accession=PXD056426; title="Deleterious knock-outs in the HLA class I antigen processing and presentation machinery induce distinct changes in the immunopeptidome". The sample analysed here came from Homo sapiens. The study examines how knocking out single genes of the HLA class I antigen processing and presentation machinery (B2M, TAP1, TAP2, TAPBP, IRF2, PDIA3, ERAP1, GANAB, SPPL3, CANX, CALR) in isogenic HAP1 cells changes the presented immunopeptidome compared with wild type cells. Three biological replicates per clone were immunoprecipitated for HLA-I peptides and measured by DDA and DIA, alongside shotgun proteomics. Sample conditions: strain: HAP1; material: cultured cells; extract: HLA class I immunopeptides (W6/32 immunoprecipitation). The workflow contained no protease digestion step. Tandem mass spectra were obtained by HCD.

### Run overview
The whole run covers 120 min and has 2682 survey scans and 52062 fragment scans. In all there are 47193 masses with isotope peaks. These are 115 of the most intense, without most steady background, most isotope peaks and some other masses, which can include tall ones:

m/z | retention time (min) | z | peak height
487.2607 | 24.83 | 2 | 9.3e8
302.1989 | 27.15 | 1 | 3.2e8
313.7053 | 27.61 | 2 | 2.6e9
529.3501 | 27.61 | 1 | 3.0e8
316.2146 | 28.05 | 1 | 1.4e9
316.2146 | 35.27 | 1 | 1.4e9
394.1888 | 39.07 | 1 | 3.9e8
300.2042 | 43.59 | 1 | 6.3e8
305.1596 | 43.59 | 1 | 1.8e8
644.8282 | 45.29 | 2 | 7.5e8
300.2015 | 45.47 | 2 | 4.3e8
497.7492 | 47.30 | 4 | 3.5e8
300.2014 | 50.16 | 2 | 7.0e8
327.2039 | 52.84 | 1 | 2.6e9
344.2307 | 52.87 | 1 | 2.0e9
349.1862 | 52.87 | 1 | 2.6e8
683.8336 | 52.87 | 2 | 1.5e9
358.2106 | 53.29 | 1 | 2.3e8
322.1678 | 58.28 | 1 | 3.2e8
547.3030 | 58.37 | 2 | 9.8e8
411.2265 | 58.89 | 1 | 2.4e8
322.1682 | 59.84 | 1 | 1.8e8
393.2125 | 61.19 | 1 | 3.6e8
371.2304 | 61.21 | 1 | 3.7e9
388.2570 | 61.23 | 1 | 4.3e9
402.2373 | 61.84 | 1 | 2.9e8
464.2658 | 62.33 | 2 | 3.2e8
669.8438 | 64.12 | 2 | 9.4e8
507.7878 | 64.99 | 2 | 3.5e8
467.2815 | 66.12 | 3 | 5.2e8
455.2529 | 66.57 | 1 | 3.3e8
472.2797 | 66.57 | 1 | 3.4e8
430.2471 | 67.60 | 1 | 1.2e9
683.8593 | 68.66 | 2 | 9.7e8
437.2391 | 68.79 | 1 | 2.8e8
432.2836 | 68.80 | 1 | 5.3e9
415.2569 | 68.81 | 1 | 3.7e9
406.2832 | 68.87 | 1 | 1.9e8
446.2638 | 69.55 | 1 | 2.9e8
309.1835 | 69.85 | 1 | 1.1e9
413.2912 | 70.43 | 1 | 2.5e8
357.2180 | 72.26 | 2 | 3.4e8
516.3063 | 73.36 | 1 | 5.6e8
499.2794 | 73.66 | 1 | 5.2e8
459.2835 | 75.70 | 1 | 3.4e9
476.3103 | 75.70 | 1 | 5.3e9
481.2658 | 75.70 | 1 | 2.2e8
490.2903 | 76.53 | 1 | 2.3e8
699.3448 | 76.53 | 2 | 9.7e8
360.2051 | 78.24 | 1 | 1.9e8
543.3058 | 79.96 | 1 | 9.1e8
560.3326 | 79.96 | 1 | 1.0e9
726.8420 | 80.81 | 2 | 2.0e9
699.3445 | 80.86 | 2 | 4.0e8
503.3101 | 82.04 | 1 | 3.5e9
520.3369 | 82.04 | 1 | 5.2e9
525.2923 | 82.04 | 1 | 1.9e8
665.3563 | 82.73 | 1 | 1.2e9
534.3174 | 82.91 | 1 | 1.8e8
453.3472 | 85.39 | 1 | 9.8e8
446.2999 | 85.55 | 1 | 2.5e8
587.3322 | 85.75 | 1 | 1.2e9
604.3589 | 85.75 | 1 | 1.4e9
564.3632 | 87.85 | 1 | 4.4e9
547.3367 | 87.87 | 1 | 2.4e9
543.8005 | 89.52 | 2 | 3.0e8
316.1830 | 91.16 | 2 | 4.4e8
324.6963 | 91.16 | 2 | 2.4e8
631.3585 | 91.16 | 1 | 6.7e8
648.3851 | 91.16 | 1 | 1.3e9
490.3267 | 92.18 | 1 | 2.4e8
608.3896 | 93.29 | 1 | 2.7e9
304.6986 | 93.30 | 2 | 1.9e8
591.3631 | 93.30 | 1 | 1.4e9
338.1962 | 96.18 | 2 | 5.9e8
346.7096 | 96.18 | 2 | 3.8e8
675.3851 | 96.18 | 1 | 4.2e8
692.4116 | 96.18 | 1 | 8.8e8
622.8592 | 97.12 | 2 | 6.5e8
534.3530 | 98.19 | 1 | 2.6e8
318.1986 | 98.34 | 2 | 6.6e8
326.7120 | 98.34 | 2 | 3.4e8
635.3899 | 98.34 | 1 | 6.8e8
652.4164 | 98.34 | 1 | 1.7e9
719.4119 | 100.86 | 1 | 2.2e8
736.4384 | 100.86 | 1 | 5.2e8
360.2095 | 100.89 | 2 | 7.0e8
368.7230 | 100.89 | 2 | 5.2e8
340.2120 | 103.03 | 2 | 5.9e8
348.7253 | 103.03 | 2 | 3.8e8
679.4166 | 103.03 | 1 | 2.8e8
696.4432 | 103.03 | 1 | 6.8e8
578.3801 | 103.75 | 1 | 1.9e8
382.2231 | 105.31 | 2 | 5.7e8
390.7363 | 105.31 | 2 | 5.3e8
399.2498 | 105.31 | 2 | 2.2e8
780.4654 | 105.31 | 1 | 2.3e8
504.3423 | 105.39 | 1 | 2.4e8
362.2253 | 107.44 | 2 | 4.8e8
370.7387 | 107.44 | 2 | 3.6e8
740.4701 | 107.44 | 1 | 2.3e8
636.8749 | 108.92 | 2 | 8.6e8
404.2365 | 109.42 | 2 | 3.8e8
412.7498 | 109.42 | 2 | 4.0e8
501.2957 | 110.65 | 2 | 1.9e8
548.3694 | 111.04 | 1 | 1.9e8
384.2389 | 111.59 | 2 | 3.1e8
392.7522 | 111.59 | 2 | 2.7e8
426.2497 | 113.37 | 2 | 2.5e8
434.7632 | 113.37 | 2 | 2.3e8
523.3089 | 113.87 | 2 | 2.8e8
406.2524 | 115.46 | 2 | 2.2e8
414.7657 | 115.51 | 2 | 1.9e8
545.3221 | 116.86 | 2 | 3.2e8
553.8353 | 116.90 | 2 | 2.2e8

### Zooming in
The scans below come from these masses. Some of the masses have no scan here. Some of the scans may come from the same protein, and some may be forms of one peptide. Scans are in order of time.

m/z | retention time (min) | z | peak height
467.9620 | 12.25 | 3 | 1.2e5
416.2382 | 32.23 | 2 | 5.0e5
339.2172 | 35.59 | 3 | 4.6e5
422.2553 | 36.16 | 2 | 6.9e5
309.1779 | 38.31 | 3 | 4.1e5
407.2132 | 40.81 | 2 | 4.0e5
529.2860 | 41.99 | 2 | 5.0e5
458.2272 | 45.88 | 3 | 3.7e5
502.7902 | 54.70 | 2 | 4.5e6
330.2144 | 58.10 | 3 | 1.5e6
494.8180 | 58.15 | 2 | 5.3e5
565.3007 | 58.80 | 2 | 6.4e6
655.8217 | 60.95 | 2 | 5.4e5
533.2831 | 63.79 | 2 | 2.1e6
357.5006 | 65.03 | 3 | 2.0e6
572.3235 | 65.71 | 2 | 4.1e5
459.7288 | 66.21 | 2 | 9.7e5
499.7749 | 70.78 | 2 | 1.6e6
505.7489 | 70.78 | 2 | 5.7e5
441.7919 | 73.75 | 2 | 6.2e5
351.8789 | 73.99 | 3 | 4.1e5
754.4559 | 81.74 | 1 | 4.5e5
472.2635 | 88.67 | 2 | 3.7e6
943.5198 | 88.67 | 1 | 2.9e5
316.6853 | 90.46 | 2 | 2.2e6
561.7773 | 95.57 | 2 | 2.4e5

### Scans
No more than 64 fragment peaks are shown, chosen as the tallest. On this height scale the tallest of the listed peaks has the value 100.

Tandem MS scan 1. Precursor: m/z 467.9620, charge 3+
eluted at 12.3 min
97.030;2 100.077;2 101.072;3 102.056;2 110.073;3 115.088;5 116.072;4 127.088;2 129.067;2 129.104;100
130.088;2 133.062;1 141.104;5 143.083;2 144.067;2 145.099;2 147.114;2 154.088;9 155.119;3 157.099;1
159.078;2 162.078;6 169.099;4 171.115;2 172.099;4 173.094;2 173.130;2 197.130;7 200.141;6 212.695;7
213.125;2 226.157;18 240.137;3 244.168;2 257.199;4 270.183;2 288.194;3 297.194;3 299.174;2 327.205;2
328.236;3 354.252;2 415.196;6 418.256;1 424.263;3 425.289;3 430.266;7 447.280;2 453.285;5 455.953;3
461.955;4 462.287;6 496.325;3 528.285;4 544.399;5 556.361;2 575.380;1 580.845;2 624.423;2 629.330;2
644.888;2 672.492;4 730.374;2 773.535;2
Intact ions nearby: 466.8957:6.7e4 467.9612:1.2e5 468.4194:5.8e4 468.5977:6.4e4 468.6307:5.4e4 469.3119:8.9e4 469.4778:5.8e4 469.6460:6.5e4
Fragment matches:
ion	m/z
y4	544.40
y5	672.49
y6	773.54
b3	415.20
b4	528.29
b5	629.33
b6	730.37
y3-NH3^2	200.14
y5-NH3^2	328.24
prec-H2O^3	461.96
prec-NH3^3	462.29
immonium E	102.06
Matches: {"REEITTKKRKL": "fairly confident, 90%"}
Protein: Protein FAM50A (FAM50A, Q14320)

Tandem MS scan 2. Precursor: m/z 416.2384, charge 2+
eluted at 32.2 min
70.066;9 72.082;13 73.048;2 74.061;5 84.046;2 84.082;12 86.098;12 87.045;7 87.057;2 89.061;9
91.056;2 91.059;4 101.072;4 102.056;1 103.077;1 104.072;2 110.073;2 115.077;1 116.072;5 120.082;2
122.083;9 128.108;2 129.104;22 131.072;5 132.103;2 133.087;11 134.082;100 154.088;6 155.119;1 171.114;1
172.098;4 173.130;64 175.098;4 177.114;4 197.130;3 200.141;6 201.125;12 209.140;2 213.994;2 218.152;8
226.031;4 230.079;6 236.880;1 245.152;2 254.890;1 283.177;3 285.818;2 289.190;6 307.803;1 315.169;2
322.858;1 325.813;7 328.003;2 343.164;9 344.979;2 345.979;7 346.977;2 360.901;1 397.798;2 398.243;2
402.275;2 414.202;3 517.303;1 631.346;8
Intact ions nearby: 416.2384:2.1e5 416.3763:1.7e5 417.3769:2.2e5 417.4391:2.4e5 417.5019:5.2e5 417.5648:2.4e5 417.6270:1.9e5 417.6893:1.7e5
Fragment matches:
ion	m/z
y2	218.15
y3	289.19
y4	402.28
y5	517.30
y6	631.35
b2	201.13
b3	315.17
y2-H2O	200.14
a1	74.06
a2	173.13
int. NDI	343.16
int. NDIA	414.20
immonium V	72.08
immonium K-NH3	84.08
immonium L/I	86.10
immonium N	87.06
Matches: {"TVNDIAKA": "confident, 99%"}
Protein: Immunoglobulin G-binding protein A (spa, P38507, Staphylococcus aureus), a common contaminant

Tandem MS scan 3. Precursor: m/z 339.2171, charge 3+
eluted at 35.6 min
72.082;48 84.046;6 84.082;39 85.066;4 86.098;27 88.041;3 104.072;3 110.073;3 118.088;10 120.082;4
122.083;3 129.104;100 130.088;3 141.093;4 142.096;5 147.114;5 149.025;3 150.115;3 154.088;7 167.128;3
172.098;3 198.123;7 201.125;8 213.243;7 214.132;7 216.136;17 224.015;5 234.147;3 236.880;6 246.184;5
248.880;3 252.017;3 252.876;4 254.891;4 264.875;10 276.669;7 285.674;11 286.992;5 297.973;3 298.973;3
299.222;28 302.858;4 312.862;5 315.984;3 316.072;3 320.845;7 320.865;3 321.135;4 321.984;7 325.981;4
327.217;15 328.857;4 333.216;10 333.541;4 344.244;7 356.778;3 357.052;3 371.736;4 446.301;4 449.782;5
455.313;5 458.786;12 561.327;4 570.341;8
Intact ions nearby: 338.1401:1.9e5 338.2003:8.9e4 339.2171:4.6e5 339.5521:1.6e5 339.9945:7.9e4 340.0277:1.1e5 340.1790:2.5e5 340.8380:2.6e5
Fragment matches:
ion	m/z
y1	118.09
y2	246.18
y3	333.22
y4	446.30
y5	561.33
b2	214.13
b3	327.22
b4	455.31
b5	570.34
b5^2	285.67
b8^2	449.78
b5-H2O^2	276.67
a3	299.22
prec-NH3^3	333.54
immonium V	72.08
immonium K-NH3	84.08
immonium L/I	86.10
immonium D	88.04
Matches: {"RGIKDLSKV": "confident, 99%"}
Protein: Leucine--tRNA ligase, cytoplasmic (LARS1, Q9P2J5)

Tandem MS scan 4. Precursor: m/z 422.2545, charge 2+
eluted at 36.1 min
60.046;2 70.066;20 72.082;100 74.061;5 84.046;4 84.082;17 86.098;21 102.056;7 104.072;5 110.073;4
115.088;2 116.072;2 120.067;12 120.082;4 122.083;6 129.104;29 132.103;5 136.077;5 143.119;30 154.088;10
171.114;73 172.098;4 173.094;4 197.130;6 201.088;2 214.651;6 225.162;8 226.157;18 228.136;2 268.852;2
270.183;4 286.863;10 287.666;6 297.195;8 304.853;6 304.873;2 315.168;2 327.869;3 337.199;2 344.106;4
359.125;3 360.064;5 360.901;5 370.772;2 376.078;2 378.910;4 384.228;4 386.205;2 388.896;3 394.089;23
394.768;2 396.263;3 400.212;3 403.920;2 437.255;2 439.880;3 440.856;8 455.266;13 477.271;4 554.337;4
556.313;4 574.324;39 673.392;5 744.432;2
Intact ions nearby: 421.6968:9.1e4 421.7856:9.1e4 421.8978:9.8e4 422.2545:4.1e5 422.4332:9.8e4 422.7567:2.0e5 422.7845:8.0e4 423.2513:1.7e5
Fragment matches:
ion	m/z
y1	120.07
y5	477.27
y6	574.32
y6^2	287.67
y7	673.39
y7^2	337.20
y8	744.43
b2	171.11
b3	270.18
y1-H2O	102.06
y2-H2O	173.09
y6-H2O	556.31
a2	143.12
int. VP	197.13
int. PK	226.16
int. PKA	297.20
int. PKAS	384.23
int. AVPK	396.26
int. PKASA	455.27
immonium S	60.05
immonium P	70.07
immonium V	72.08
immonium T	74.06
immonium K-NH3	84.08
Matches: {"VAVPKASAT": "confident, 99%"}
Protein: Transmembrane protein 44 (TMEM44, Q2T9K0)

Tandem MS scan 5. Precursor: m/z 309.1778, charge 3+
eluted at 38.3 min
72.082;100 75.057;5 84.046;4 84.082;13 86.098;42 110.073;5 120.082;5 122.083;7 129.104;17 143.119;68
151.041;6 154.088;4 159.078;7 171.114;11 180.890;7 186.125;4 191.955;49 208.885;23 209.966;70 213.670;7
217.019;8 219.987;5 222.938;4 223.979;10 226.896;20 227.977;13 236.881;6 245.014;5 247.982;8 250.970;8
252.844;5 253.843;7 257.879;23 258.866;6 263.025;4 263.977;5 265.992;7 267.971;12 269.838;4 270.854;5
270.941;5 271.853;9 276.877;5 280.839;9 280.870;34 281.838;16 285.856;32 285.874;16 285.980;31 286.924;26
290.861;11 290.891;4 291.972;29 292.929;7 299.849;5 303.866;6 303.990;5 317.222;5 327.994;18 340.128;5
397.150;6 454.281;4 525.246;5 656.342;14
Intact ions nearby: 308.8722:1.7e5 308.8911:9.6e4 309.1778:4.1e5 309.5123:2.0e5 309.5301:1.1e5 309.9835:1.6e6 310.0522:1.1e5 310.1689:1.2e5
Fragment matches:
ion	m/z
y3	317.22
y4	454.28
y6	656.34
a2	129.10
int. DSH	340.13
int. DSHG	397.15
immonium V	72.08
immonium K-NH3	84.08
immonium L/I	86.10
immonium H	110.07
Matches: {"VGIDSHGKL": "fairly confident, 90%"}
Protein: Mediator of RNA polymerase II transcription subunit 16 (MED16, Q9Y2X0)

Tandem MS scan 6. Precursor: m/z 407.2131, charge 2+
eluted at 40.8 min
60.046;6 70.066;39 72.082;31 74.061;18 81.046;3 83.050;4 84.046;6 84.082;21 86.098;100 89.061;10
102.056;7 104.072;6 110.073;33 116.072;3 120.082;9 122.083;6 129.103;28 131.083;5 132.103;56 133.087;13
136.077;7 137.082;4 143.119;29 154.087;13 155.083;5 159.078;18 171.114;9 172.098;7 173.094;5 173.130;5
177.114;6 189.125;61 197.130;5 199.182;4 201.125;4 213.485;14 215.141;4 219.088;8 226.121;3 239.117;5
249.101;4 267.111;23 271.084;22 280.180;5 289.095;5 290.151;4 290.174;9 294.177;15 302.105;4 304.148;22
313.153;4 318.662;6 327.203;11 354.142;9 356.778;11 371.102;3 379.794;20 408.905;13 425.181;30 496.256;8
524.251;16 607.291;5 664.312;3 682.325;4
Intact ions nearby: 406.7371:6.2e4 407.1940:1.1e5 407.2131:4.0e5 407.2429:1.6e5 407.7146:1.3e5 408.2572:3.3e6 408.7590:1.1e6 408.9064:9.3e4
Fragment matches:
ion	m/z
y1	132.10
y2	189.13
y3	290.17
b2	267.11
b3	354.14
b4	425.18
b5	524.25
b6^2	313.15
b7	682.33
y2-H2O	171.11
b2-H2O	249.10
b6-H2O	607.29
b6-H2O^2	304.15
b7-H2O	664.31
a2	239.12
a5	496.26
int. SA-CO	131.08
int. SA	159.08
int. VT-CO	173.13
int. VT	201.13
immonium S	60.05
immonium V	72.08
immonium T	74.06
immonium E-H2O	84.05
immonium L/I	86.10
immonium E	102.06
immonium H	110.07
Matches: {"HESAVTGL": "confident, 99%"}
Protein: Pre-mRNA-processing factor 19 (PRPF19, Q9UMS4)

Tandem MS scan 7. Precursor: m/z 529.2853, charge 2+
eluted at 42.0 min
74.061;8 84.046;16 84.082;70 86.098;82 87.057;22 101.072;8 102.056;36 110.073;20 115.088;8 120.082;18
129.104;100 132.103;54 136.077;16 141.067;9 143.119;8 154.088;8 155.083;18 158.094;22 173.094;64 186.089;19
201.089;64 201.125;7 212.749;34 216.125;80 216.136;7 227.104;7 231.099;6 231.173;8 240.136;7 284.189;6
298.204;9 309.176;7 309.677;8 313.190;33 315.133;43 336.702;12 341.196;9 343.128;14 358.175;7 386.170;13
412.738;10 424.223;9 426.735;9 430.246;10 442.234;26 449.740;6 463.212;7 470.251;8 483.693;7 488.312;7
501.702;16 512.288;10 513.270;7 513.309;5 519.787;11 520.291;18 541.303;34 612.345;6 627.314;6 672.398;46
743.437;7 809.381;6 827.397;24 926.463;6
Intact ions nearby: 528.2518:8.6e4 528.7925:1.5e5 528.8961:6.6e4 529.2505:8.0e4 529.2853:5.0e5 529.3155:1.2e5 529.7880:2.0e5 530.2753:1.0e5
Fragment matches:
ion	m/z
y1	132.10
y2	231.17
y4	488.31
y6	672.40
y6^2	336.70
y7	743.44
b2	201.09
b3	315.13
b4	386.17
b8	827.40
b9	926.46
b8-H2O	809.38
a2	173.09
a4	358.18
int. PSK	313.19
int. PSKE	442.23
int. PSKEV	541.30
immonium E-H2O	84.05
immonium K-NH3	84.08
immonium L/I	86.10
immonium N	87.06
immonium E	102.06
Matches: {"AENAPSKEVL": "confident, 99%"}
Protein: Neutral amino acid transporter B(0) (SLC1A5, Q15758)

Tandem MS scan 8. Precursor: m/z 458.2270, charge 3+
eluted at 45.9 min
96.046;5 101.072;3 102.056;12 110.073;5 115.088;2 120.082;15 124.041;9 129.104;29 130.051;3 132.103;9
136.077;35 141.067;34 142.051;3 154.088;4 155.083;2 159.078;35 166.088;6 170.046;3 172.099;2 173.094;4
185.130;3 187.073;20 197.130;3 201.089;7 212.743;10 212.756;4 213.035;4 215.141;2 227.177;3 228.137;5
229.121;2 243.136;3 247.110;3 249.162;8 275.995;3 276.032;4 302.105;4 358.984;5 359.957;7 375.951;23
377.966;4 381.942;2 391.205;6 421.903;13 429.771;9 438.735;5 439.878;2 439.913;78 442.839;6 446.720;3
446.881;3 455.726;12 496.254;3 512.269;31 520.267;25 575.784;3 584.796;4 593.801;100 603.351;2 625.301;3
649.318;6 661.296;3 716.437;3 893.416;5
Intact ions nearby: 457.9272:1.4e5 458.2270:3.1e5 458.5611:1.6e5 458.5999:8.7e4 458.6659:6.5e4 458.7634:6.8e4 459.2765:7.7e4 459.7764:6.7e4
Fragment matches:
ion	m/z
y1	166.09
y4	496.25
y5	625.30
y6^2	391.21
y7^2	455.73
y8^2	512.27
y9^2	593.80
b2	187.07
y7-NH3	893.42
y7-H2O^2	446.72
y9-H2O^2	584.80
y10-H2O^2	649.32
a2	159.08
int. LE-CO	215.14
int. LE	243.14
immonium E	102.06
immonium F	120.08
immonium Y	136.08
Matches: {"GEYLERERSSF": "confident, 99%"}
Protein: Cytoplasmic dynein 1 heavy chain 1 (DYNC1H1, Q14204)

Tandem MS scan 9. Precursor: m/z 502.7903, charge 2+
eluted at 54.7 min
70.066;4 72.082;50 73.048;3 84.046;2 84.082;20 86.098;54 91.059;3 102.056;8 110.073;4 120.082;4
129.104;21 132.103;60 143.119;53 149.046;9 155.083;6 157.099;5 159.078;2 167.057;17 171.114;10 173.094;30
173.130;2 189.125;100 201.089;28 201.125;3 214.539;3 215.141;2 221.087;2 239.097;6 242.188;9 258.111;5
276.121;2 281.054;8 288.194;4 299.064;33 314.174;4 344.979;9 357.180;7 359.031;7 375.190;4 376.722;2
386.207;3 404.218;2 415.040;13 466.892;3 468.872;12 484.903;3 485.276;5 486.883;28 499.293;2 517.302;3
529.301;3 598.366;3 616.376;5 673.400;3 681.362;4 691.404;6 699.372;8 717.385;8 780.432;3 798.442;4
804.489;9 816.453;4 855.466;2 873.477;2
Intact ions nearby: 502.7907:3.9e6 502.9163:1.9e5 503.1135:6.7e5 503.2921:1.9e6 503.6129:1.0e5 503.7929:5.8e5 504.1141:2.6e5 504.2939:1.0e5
Fragment matches:
ion	m/z
y1	132.10
y2	189.13
y3	288.19
y7	691.40
y8	804.49
b2	201.09
b3	314.17
b5	529.30
b7	717.39
b8	816.45
b9	873.48
y2-H2O	171.11
y7-H2O	673.40
b7-H2O	699.37
b8-H2O	798.44
b9-H2O	855.47
a2	173.09
int. VG-CO	129.10
int. VG	157.10
int. TV-CO	173.13
int. TV	201.13
int. LK	242.19
int. SST-H2O	258.11
int. SST	276.12
int. SSTV	375.19
int. KSST	404.22
immonium V	72.08
immonium E-H2O	84.05
immonium K-NH3	84.08
immonium L/I	86.10
immonium E	102.06
Matches: {"AELKSSTVGL": "confident, 99%"}
Protein: Protein FAM50A (FAM50A, Q14320) (or a close relative)

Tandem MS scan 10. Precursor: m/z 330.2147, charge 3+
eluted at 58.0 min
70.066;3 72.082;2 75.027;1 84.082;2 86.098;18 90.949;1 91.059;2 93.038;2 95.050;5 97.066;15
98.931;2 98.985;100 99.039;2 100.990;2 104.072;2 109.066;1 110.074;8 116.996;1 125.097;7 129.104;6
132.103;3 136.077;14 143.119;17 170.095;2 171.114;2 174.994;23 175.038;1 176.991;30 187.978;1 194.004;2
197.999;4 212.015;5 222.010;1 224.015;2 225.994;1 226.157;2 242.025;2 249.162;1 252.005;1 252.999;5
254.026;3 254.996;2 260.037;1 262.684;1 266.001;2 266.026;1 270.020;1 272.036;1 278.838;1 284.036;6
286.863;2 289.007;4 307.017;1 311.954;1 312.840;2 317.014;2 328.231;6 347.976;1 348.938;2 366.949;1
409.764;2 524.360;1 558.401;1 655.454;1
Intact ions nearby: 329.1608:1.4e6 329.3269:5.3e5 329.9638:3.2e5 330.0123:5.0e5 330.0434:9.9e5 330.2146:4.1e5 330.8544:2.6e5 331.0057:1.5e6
Fragment matches:
ion	m/z
y1	132.10
y5	558.40
y6	655.45
y6^2	328.23
y7^2	409.76
b2	171.11
a2	143.12
immonium P	70.07
immonium V	72.08
immonium K-NH3	84.08
immonium L/I	86.10
immonium Y	136.08
Matches: {"GLYPKVAKI": "confident, 98%"}
Protein: ATP-dependent DNA/RNA helicase DHX36 (DHX36, Q9H2U1)

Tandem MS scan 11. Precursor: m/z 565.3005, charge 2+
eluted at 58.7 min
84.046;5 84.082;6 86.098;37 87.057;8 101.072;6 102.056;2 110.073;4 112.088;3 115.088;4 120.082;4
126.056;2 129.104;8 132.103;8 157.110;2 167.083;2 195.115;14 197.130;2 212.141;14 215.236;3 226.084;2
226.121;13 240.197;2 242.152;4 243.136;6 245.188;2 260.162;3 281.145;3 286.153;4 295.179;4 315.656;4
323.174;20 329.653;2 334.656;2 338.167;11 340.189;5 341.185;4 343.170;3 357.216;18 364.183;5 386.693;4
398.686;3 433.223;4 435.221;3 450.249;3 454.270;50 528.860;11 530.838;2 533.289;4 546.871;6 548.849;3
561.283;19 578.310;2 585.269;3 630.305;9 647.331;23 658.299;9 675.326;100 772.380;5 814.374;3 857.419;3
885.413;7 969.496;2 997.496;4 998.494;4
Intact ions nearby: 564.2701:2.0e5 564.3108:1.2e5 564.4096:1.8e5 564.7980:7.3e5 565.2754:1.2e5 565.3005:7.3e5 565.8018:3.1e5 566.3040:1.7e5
Fragment matches:
ion	m/z
y1	132.10
y2	245.19
b2	286.15
b5	585.27
b7	814.37
b8	885.41
b9	998.49
b6-H2O^2	334.66
b7-H2O^2	398.69
a8	857.42
immonium E-H2O	84.05
immonium L/I	86.10
immonium Q	101.07
immonium E	102.06
immonium R-NH3	112.09
Matches: {"RESPDTQALL": "leaning, 70%", "REDTQPSAII": "doubtful, 20%"}
The evidence is split between these peptides.
Protein: Transmembrane protein 44 (TMEM44, Q2T9K0), if the peptide is right

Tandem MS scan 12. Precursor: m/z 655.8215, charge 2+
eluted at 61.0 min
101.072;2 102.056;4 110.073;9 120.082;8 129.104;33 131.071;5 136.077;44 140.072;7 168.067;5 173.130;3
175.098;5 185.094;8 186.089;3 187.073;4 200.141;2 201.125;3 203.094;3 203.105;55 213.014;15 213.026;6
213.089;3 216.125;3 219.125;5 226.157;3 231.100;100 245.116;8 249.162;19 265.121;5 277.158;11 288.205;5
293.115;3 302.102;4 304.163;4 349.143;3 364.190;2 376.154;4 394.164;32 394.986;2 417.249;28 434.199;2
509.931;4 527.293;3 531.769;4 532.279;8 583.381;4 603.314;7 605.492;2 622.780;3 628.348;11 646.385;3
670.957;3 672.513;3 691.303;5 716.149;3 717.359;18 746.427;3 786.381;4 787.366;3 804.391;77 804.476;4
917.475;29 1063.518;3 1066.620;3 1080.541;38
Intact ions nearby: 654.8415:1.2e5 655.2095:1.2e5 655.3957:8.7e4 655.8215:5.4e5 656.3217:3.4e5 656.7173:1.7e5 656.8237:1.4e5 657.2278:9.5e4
Fragment matches:
ion	m/z
y2	288.21
y3	417.25
y4	532.28
y5	603.31
y6	717.36
y7	804.39
y8	917.48
y9	1080.54
b2	231.10
b3	394.16
y7-H2O	786.38
y7-NH3	787.37
y9-NH3	1063.52
y9-H2O^2	531.77
b2-H2O	213.09
b3-H2O	376.15
b6-NH3	691.30
a2	203.11
int. LS-CO	173.13
int. NA	186.09
int. AD	187.07
int. LS	201.13
int. YL-CO	249.16
int. EY-CO	265.12
int. YL	277.16
int. EY	293.12
int. YLS	364.19
immonium E	102.06
immonium Y	136.08
Matches: {"TEYLSNADERL": "confident, 99%"}
Protein: Cytoplasmic dynein 1 heavy chain 1 (DYNC1H1, Q14204)

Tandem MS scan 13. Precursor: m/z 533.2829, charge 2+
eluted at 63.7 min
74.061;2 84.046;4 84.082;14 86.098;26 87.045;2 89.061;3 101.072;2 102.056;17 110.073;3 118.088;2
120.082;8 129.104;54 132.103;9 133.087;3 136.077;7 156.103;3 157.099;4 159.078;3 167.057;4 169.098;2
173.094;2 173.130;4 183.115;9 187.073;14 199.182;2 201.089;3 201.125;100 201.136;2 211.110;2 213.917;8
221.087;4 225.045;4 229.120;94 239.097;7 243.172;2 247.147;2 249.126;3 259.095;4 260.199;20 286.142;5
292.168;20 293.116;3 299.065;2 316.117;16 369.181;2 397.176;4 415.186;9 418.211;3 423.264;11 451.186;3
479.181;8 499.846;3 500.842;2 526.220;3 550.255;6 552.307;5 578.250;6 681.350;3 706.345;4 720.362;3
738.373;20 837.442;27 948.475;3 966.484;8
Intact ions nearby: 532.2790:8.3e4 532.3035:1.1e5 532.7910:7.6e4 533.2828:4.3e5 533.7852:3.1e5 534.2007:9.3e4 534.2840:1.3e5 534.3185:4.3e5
Fragment matches:
ion	m/z
y1	132.10
y2	260.20
y3	423.26
y4	552.31
y5	681.35
y6	738.37
y7	837.44
y8	966.48
b2	229.12
y2-NH3	243.17
y6-H2O	720.36
y8-H2O	948.48
b2-H2O	211.11
a2	201.13
int. VG-CO	129.10
int. VG	157.10
int. GE-CO	159.08
int. GE	187.07
int. EE	259.10
int. EVG	286.14
int. YK	292.17
int. EY	293.12
int. GEE	316.12
int. EVGE	415.19
int. GEEY	479.18
int. EEYK	550.26
immonium E-H2O	84.05
immonium K-NH3	84.08
immonium L/I	86.10
immonium E	102.06
immonium Y	136.08
Matches: {"VEVGEEYKL": "confident, 99%"}
Protein: Cyclin-A2 (CCNA2, P20248) (or a close relative)

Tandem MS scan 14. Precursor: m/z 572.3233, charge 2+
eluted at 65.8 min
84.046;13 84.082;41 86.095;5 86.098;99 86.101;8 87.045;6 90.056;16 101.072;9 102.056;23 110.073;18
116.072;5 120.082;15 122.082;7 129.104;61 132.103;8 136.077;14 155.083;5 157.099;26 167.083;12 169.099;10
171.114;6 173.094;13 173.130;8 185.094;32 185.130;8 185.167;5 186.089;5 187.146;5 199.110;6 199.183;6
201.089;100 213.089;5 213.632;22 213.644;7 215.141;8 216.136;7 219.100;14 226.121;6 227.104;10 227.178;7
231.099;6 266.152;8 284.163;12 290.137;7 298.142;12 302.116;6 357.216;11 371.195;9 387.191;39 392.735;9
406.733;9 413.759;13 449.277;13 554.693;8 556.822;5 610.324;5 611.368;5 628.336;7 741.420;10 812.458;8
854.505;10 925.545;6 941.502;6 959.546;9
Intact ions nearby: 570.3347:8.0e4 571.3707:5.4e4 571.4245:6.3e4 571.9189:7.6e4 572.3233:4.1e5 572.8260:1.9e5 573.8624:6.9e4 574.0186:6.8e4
Fragment matches:
ion	m/z
y1	90.06
y2	219.10
y3	290.14
y9	959.55
b2	185.09
b3	284.16
b4	371.20
b6	628.34
b7	741.42
b8	854.51
b9	925.55
y2-H2O	201.09
b2-H2O	167.08
b3-H2O	266.15
b6-H2O	610.32
a2	157.10
int. LA	185.13
int. IL-CO	199.18
int. SK	216.14
int. IL	227.18
immonium E-H2O	84.05
immonium K-NH3	84.08
immonium L/I	86.10
immonium E	102.06
Matches: {"PSVSKEILAEA": "confident, 98%"}
Protein: Immunoglobulin G-binding protein A (spa, P38507, Staphylococcus aureus), a common contaminant

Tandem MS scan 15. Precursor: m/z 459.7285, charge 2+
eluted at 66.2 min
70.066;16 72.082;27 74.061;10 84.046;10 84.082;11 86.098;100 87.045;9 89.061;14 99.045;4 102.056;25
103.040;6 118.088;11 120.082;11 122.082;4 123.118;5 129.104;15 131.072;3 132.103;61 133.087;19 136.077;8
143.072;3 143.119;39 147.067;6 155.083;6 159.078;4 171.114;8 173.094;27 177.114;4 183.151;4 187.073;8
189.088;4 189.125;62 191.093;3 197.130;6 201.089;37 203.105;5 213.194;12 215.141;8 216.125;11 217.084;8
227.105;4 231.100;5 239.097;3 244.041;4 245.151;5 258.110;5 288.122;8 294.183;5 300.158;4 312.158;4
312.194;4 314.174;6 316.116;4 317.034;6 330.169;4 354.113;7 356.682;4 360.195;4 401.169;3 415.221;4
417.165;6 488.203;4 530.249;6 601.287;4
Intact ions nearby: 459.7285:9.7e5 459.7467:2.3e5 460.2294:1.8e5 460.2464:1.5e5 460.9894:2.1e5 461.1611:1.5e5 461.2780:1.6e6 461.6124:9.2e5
Fragment matches:
ion	m/z
y1	132.10
y2	189.13
b2	201.09
b3	314.17
b4	415.22
b5	530.25
b6	601.29
y2-H2O	171.11
y3-H2O	300.16
a2	173.09
int. DA-CO	159.08
int. DA	187.07
int. TD-CO	189.09
int. IT-H2O	197.13
int. IT	215.14
int. TD	217.08
int. AEG	258.11
int. TDA	288.12
int. ITD-H2O	312.16
int. DAE	316.12
int. ITD	330.17
int. TDAE	417.17
immonium T	74.06
immonium E-H2O	84.05
immonium L/I	86.10
immonium E	102.06
Matches: {"AEITDAEGL": "confident, 99%"}
Protein: Dynactin subunit 1 (DCTN1, Q14203)

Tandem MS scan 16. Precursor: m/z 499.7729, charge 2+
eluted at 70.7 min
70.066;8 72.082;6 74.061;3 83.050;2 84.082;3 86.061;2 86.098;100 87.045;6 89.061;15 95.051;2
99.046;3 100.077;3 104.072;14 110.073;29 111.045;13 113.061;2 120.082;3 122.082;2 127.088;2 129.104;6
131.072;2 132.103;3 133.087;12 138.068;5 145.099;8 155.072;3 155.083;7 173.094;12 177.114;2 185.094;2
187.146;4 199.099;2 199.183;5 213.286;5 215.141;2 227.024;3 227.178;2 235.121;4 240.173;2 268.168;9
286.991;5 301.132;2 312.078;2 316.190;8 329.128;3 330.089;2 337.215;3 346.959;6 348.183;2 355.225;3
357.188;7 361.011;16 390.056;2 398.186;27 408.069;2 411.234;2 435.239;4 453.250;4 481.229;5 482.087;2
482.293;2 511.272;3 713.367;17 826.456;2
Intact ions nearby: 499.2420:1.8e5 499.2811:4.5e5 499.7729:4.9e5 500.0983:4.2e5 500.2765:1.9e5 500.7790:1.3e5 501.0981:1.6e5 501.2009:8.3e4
Fragment matches:
ion	m/z
y1	132.10
y3	316.19
y4	453.25
y6	713.37
y6^2	357.19
y7	826.46
b2	173.09
y4-H2O	435.24
y6-H2O^2	348.18
b2-H2O	155.08
b3-H2O	268.17
a2	145.10
int. PS	185.09
int. TI-CO	187.15
int. TI	215.14
int. HP	235.12
int. YH	301.13
int. PYH	398.19
int. IPYH	511.27
immonium P	70.07
immonium T	74.06
immonium L/I	86.10
immonium H	110.07
Matches: {"ATIPYHPSL": "confident, 99%"}
Protein: Poly(rC)-binding protein 4 (PCBP4, P57723)

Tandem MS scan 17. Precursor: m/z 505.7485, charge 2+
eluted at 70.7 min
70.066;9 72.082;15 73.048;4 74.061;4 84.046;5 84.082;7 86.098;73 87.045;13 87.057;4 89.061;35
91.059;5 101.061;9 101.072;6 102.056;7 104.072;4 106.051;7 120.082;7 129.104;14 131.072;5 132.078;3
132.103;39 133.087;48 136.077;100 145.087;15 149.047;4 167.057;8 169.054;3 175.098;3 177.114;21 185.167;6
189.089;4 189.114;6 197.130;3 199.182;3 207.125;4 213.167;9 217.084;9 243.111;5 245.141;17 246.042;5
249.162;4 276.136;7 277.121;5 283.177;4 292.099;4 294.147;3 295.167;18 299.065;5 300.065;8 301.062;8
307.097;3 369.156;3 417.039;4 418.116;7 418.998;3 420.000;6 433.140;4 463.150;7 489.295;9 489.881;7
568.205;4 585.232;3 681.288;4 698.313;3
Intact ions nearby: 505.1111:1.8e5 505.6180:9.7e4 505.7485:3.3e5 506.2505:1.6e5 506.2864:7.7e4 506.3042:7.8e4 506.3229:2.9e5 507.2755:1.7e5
Fragment matches:
ion	m/z
y1	132.10
y2	295.17
b2	217.08
b6-H2O	585.23
b7-H2O	698.31
a2	189.09
immonium E-H2O	84.05
immonium L/I	86.10
immonium N	87.06
immonium Q	101.07
immonium E	102.06
immonium Y	136.08
Matches: {"SENQGSIYL": "fairly confident, 90%"}
Protein: RNA exonuclease 5 (REXO5, Q96IC2)

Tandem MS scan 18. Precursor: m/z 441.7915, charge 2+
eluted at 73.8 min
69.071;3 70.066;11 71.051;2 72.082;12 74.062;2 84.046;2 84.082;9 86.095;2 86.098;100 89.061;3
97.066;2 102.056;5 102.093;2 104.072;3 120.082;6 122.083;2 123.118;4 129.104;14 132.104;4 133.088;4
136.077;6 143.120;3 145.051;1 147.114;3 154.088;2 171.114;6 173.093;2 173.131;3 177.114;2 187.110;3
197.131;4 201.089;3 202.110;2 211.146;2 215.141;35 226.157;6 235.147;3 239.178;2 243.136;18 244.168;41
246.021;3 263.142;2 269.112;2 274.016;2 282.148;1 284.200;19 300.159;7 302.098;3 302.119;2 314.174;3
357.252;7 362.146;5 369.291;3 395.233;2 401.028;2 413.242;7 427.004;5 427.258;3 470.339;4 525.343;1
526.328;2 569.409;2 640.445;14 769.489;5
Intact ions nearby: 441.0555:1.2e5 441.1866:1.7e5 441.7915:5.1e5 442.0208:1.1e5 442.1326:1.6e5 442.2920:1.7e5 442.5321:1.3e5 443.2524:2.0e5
Fragment matches:
ion	m/z
y1	147.11
y2	244.17
y3	357.25
y4	470.34
y5	569.41
y6	640.45
y7	769.49
b2	243.14
b3	314.17
b4	413.24
b5	526.33
y1-H2O	129.10
y2-H2O	226.16
b4-H2O	395.23
a2	215.14
int. AV-CO	143.12
int. AV	171.11
int. EA-CO	173.09
int. EA	201.09
int. LP	211.15
int. EAV-H2O	282.15
int. AVI	284.20
int. EAV	300.16
immonium P	70.07
immonium V	72.08
immonium E-H2O	84.05
immonium K-NH3	84.08
immonium L/I	86.10
immonium E	102.06
Matches: {"LEAVILPK": "confident, 99%"}
Protein: RNA exonuclease 5 (REXO5, Q96IC2)

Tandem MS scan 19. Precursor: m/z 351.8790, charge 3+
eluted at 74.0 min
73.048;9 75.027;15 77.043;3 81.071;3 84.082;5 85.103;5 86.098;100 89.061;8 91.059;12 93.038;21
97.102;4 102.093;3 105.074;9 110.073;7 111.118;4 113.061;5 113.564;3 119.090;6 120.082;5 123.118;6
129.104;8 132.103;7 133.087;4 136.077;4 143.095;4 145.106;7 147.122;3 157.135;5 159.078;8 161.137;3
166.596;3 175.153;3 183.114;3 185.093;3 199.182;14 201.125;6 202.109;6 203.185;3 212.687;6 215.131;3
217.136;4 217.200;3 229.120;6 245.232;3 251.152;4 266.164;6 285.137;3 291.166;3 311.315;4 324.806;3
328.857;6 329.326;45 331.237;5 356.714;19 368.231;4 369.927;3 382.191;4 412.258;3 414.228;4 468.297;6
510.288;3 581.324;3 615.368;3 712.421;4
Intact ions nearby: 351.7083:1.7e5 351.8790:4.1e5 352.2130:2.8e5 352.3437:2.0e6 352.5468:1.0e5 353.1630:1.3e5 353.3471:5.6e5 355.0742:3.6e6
Fragment matches:
ion	m/z
y1	132.10
y3	331.24
y4	468.30
y5	615.37
y6	712.42
y6^2	356.71
y7^2	414.23
a2	199.18
int. PFH	382.19
int. PFHK	510.29
int. PFHKA	581.32
immonium K-NH3	84.08
immonium L/I	86.10
immonium H	110.07
immonium F	120.08
Matches: {"LIDPFHKAI": "confident, 99%"}
Protein: Large ribosomal subunit protein eL15 (RPL15, P61313)

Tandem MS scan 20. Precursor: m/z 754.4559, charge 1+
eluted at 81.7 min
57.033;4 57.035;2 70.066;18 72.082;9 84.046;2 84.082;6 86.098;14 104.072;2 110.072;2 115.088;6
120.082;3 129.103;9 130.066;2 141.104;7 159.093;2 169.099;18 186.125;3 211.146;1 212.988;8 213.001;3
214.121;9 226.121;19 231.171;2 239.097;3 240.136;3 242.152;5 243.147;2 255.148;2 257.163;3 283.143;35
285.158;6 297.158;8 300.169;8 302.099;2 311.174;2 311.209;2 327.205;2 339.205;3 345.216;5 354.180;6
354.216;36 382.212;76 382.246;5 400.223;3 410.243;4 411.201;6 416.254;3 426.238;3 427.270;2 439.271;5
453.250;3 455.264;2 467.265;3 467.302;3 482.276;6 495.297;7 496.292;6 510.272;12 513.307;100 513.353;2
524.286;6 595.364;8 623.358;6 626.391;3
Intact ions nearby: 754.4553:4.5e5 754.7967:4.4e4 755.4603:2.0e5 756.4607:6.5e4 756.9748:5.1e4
Fragment matches:
ion	m/z
y2	231.17
y4	345.22
y5	416.25
y6	513.31
y7	626.39
b3	242.15
b4	339.21
b5	410.24
b6	467.27
b7	524.29
b8	623.36
y4-H2O	327.21
a4	311.21
a5	382.25
a6	439.27
a7	496.29
a8	595.36
int. GGV	214.12
int. PAG	226.12
int. PAGG	283.14
int. AGGV	285.16
int. PAGGV	382.21
immonium P	70.07
immonium V	72.08
immonium L/I	86.10
Matches: {"AGIPAGGVL": "confident, 99%"}
Protein: Neutral amino acid transporter B(0) (SLC1A5, Q15758)

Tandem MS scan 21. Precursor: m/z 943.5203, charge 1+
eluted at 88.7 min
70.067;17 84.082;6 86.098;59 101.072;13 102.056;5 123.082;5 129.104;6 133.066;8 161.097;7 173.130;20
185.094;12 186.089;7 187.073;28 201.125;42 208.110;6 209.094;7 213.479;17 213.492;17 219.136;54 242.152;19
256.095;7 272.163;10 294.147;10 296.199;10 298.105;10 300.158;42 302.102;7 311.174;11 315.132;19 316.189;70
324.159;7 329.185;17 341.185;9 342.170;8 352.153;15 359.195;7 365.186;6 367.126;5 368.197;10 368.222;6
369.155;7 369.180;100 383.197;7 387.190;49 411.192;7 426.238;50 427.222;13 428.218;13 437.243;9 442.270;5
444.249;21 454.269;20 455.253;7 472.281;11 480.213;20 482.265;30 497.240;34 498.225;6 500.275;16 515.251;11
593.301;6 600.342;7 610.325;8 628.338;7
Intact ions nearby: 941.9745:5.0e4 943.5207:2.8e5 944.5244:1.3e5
Fragment matches:
ion	m/z
y2	219.14
y3	316.19
y4	444.25
b2	187.07
b3	300.16
b4	387.19
b5	500.28
b6	628.34
y2-H2O	201.13
y4-H2O	426.24
y4-NH3	427.22
b4-H2O	369.18
b5-H2O	482.27
b6-H2O	610.33
a3	272.16
a4	359.20
a5	472.28
a6	600.34
int. PS	185.09
int. IQ	242.15
int. SIQ-H2O	311.17
int. SIQ	329.19
int. LSIQ	442.27
immonium P	70.07
immonium L/I	86.10
immonium Q	101.07
immonium E	102.06
Matches: {"GELSIQPSL": "confident, 99%"}
Protein: Glycogen synthase kinase-3 alpha (GSK3A, P49840)

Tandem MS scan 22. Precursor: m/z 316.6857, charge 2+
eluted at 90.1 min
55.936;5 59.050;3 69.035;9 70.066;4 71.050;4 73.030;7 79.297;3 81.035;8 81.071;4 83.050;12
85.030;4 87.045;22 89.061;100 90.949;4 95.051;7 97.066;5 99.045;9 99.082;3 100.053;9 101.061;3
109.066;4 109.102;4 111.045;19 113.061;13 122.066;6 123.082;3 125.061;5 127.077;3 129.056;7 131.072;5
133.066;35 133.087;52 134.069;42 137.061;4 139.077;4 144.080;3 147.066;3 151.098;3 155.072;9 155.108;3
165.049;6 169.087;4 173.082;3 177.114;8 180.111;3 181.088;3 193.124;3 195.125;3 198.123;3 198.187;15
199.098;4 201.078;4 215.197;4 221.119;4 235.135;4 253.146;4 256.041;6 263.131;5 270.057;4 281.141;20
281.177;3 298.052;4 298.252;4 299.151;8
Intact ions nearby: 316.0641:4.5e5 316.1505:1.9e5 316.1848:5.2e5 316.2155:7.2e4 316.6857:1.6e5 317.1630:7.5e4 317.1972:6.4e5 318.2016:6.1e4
Fragment matches: nothing assigned
Matches: none found

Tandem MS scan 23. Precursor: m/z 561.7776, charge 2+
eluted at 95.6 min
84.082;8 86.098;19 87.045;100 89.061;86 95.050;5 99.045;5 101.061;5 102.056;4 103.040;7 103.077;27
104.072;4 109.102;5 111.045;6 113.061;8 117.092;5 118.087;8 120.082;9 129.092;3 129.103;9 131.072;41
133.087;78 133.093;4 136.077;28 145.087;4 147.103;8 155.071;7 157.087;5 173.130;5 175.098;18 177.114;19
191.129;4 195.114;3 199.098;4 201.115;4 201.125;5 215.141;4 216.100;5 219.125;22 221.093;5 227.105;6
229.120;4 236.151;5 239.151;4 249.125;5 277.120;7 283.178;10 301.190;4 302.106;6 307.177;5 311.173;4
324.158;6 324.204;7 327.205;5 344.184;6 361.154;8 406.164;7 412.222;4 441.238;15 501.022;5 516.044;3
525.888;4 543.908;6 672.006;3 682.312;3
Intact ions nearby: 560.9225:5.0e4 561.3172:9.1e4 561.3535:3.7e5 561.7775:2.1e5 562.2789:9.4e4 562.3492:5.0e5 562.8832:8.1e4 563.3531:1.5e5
Fragment matches:
ion	m/z
y1	118.09
y3	344.18
y4	441.24
b2	277.12
b3	406.16
b5	682.31
y2-H2O	229.12
a2	249.13
immonium L/I	86.10
immonium E	102.06
immonium F	120.08
immonium Y	136.08
Matches: {"FEEIYPPEV": "confident, 99%"}
Protein: Cyclin-A2 (CCNA2, P20248)

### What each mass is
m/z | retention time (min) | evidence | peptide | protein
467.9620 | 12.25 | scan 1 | REEITTKKRKL | FAM50A
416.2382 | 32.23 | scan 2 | TVNDIAKA | spa of Staphylococcus aureus, a contaminant
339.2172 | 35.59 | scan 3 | RGIKDLSKV | LARS1
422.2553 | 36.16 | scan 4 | VAVPKASAT | TMEM44
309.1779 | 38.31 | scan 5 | VGIDSHGKL | MED16
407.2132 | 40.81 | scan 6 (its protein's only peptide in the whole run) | HESAVTGL | PRPF19 (rests on one peptide)
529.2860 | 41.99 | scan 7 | AENAPSKEVL | SLC1A5
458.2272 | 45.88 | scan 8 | GEYLERERSSF | DYNC1H1
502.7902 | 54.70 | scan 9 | AELKSSTVGL | FAM50A (or a close relative)
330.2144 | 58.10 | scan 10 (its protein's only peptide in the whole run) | GLYPKVAKI | DHX36 (rests on one peptide)
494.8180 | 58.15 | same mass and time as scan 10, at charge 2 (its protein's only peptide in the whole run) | GLYPKVAKI | DHX36 (rests on one peptide)
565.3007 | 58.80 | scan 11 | RESPDTQALL (uncertain) | TMEM44, if the peptide is right
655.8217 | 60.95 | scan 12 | TEYLSNADERL | DYNC1H1
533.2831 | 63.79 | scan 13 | VEVGEEYKL | CCNA2 (or a close relative)
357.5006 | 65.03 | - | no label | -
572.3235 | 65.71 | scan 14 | PSVSKEILAEA | spa of Staphylococcus aureus, a contaminant
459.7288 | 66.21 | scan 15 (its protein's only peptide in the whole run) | AEITDAEGL | DCTN1 (rests on one peptide)
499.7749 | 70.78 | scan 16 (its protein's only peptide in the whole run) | ATIPYHPSL | PCBP4 (rests on one peptide)
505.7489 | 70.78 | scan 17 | SENQGSIYL | REXO5
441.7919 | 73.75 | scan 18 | LEAVILPK | REXO5
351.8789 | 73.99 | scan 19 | LIDPFHKAI | RPL15
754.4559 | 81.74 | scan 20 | AGIPAGGVL | SLC1A5
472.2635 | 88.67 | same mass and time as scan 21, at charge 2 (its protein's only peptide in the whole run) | GELSIQPSL | GSK3A (rests on one peptide)
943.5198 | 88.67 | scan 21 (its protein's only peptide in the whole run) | GELSIQPSL | GSK3A (rests on one peptide)
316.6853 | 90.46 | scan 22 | no label | -
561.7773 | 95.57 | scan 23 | FEEIYPPEV | CCNA2

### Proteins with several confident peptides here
- Scans 1 and 9: 2 peptides of Protein FAM50A (FAM50A, Q14320). These scans cover residues 58-67 and 146-156 of its 339 residues. 1 of the peptides could also come from a close relative.
- Scans 2 and 14: 2 peptides of Immunoglobulin G-binding protein A (spa, P38507, Staphylococcus aureus), a common contaminant. These scans cover residues 307-317 and 422-429 of its 508 residues.
- Scans 7 and 20: 2 peptides of Neutral amino acid transporter B(0) (SLC1A5, Q15758). These scans cover residues 172-181 and 429-437 of its 541 residues.
- Scans 8 and 12: 2 peptides of Cytoplasmic dynein 1 heavy chain 1 (DYNC1H1, Q14204). These scans cover residues 1616-1626 and 3550-3560 of its 4646 residues.
- Scans 13 and 23: 2 peptides of Cyclin-A2 (CCNA2, P20248). These scans cover residues 219-227 and 267-275 of its 432 residues. 1 of the peptides could also come from a close relative.
- Scans 17 and 18: 2 peptides of RNA exonuclease 5 (REXO5, Q96IC2). These scans cover residues 596-604 and 625-632 of its 774 residues.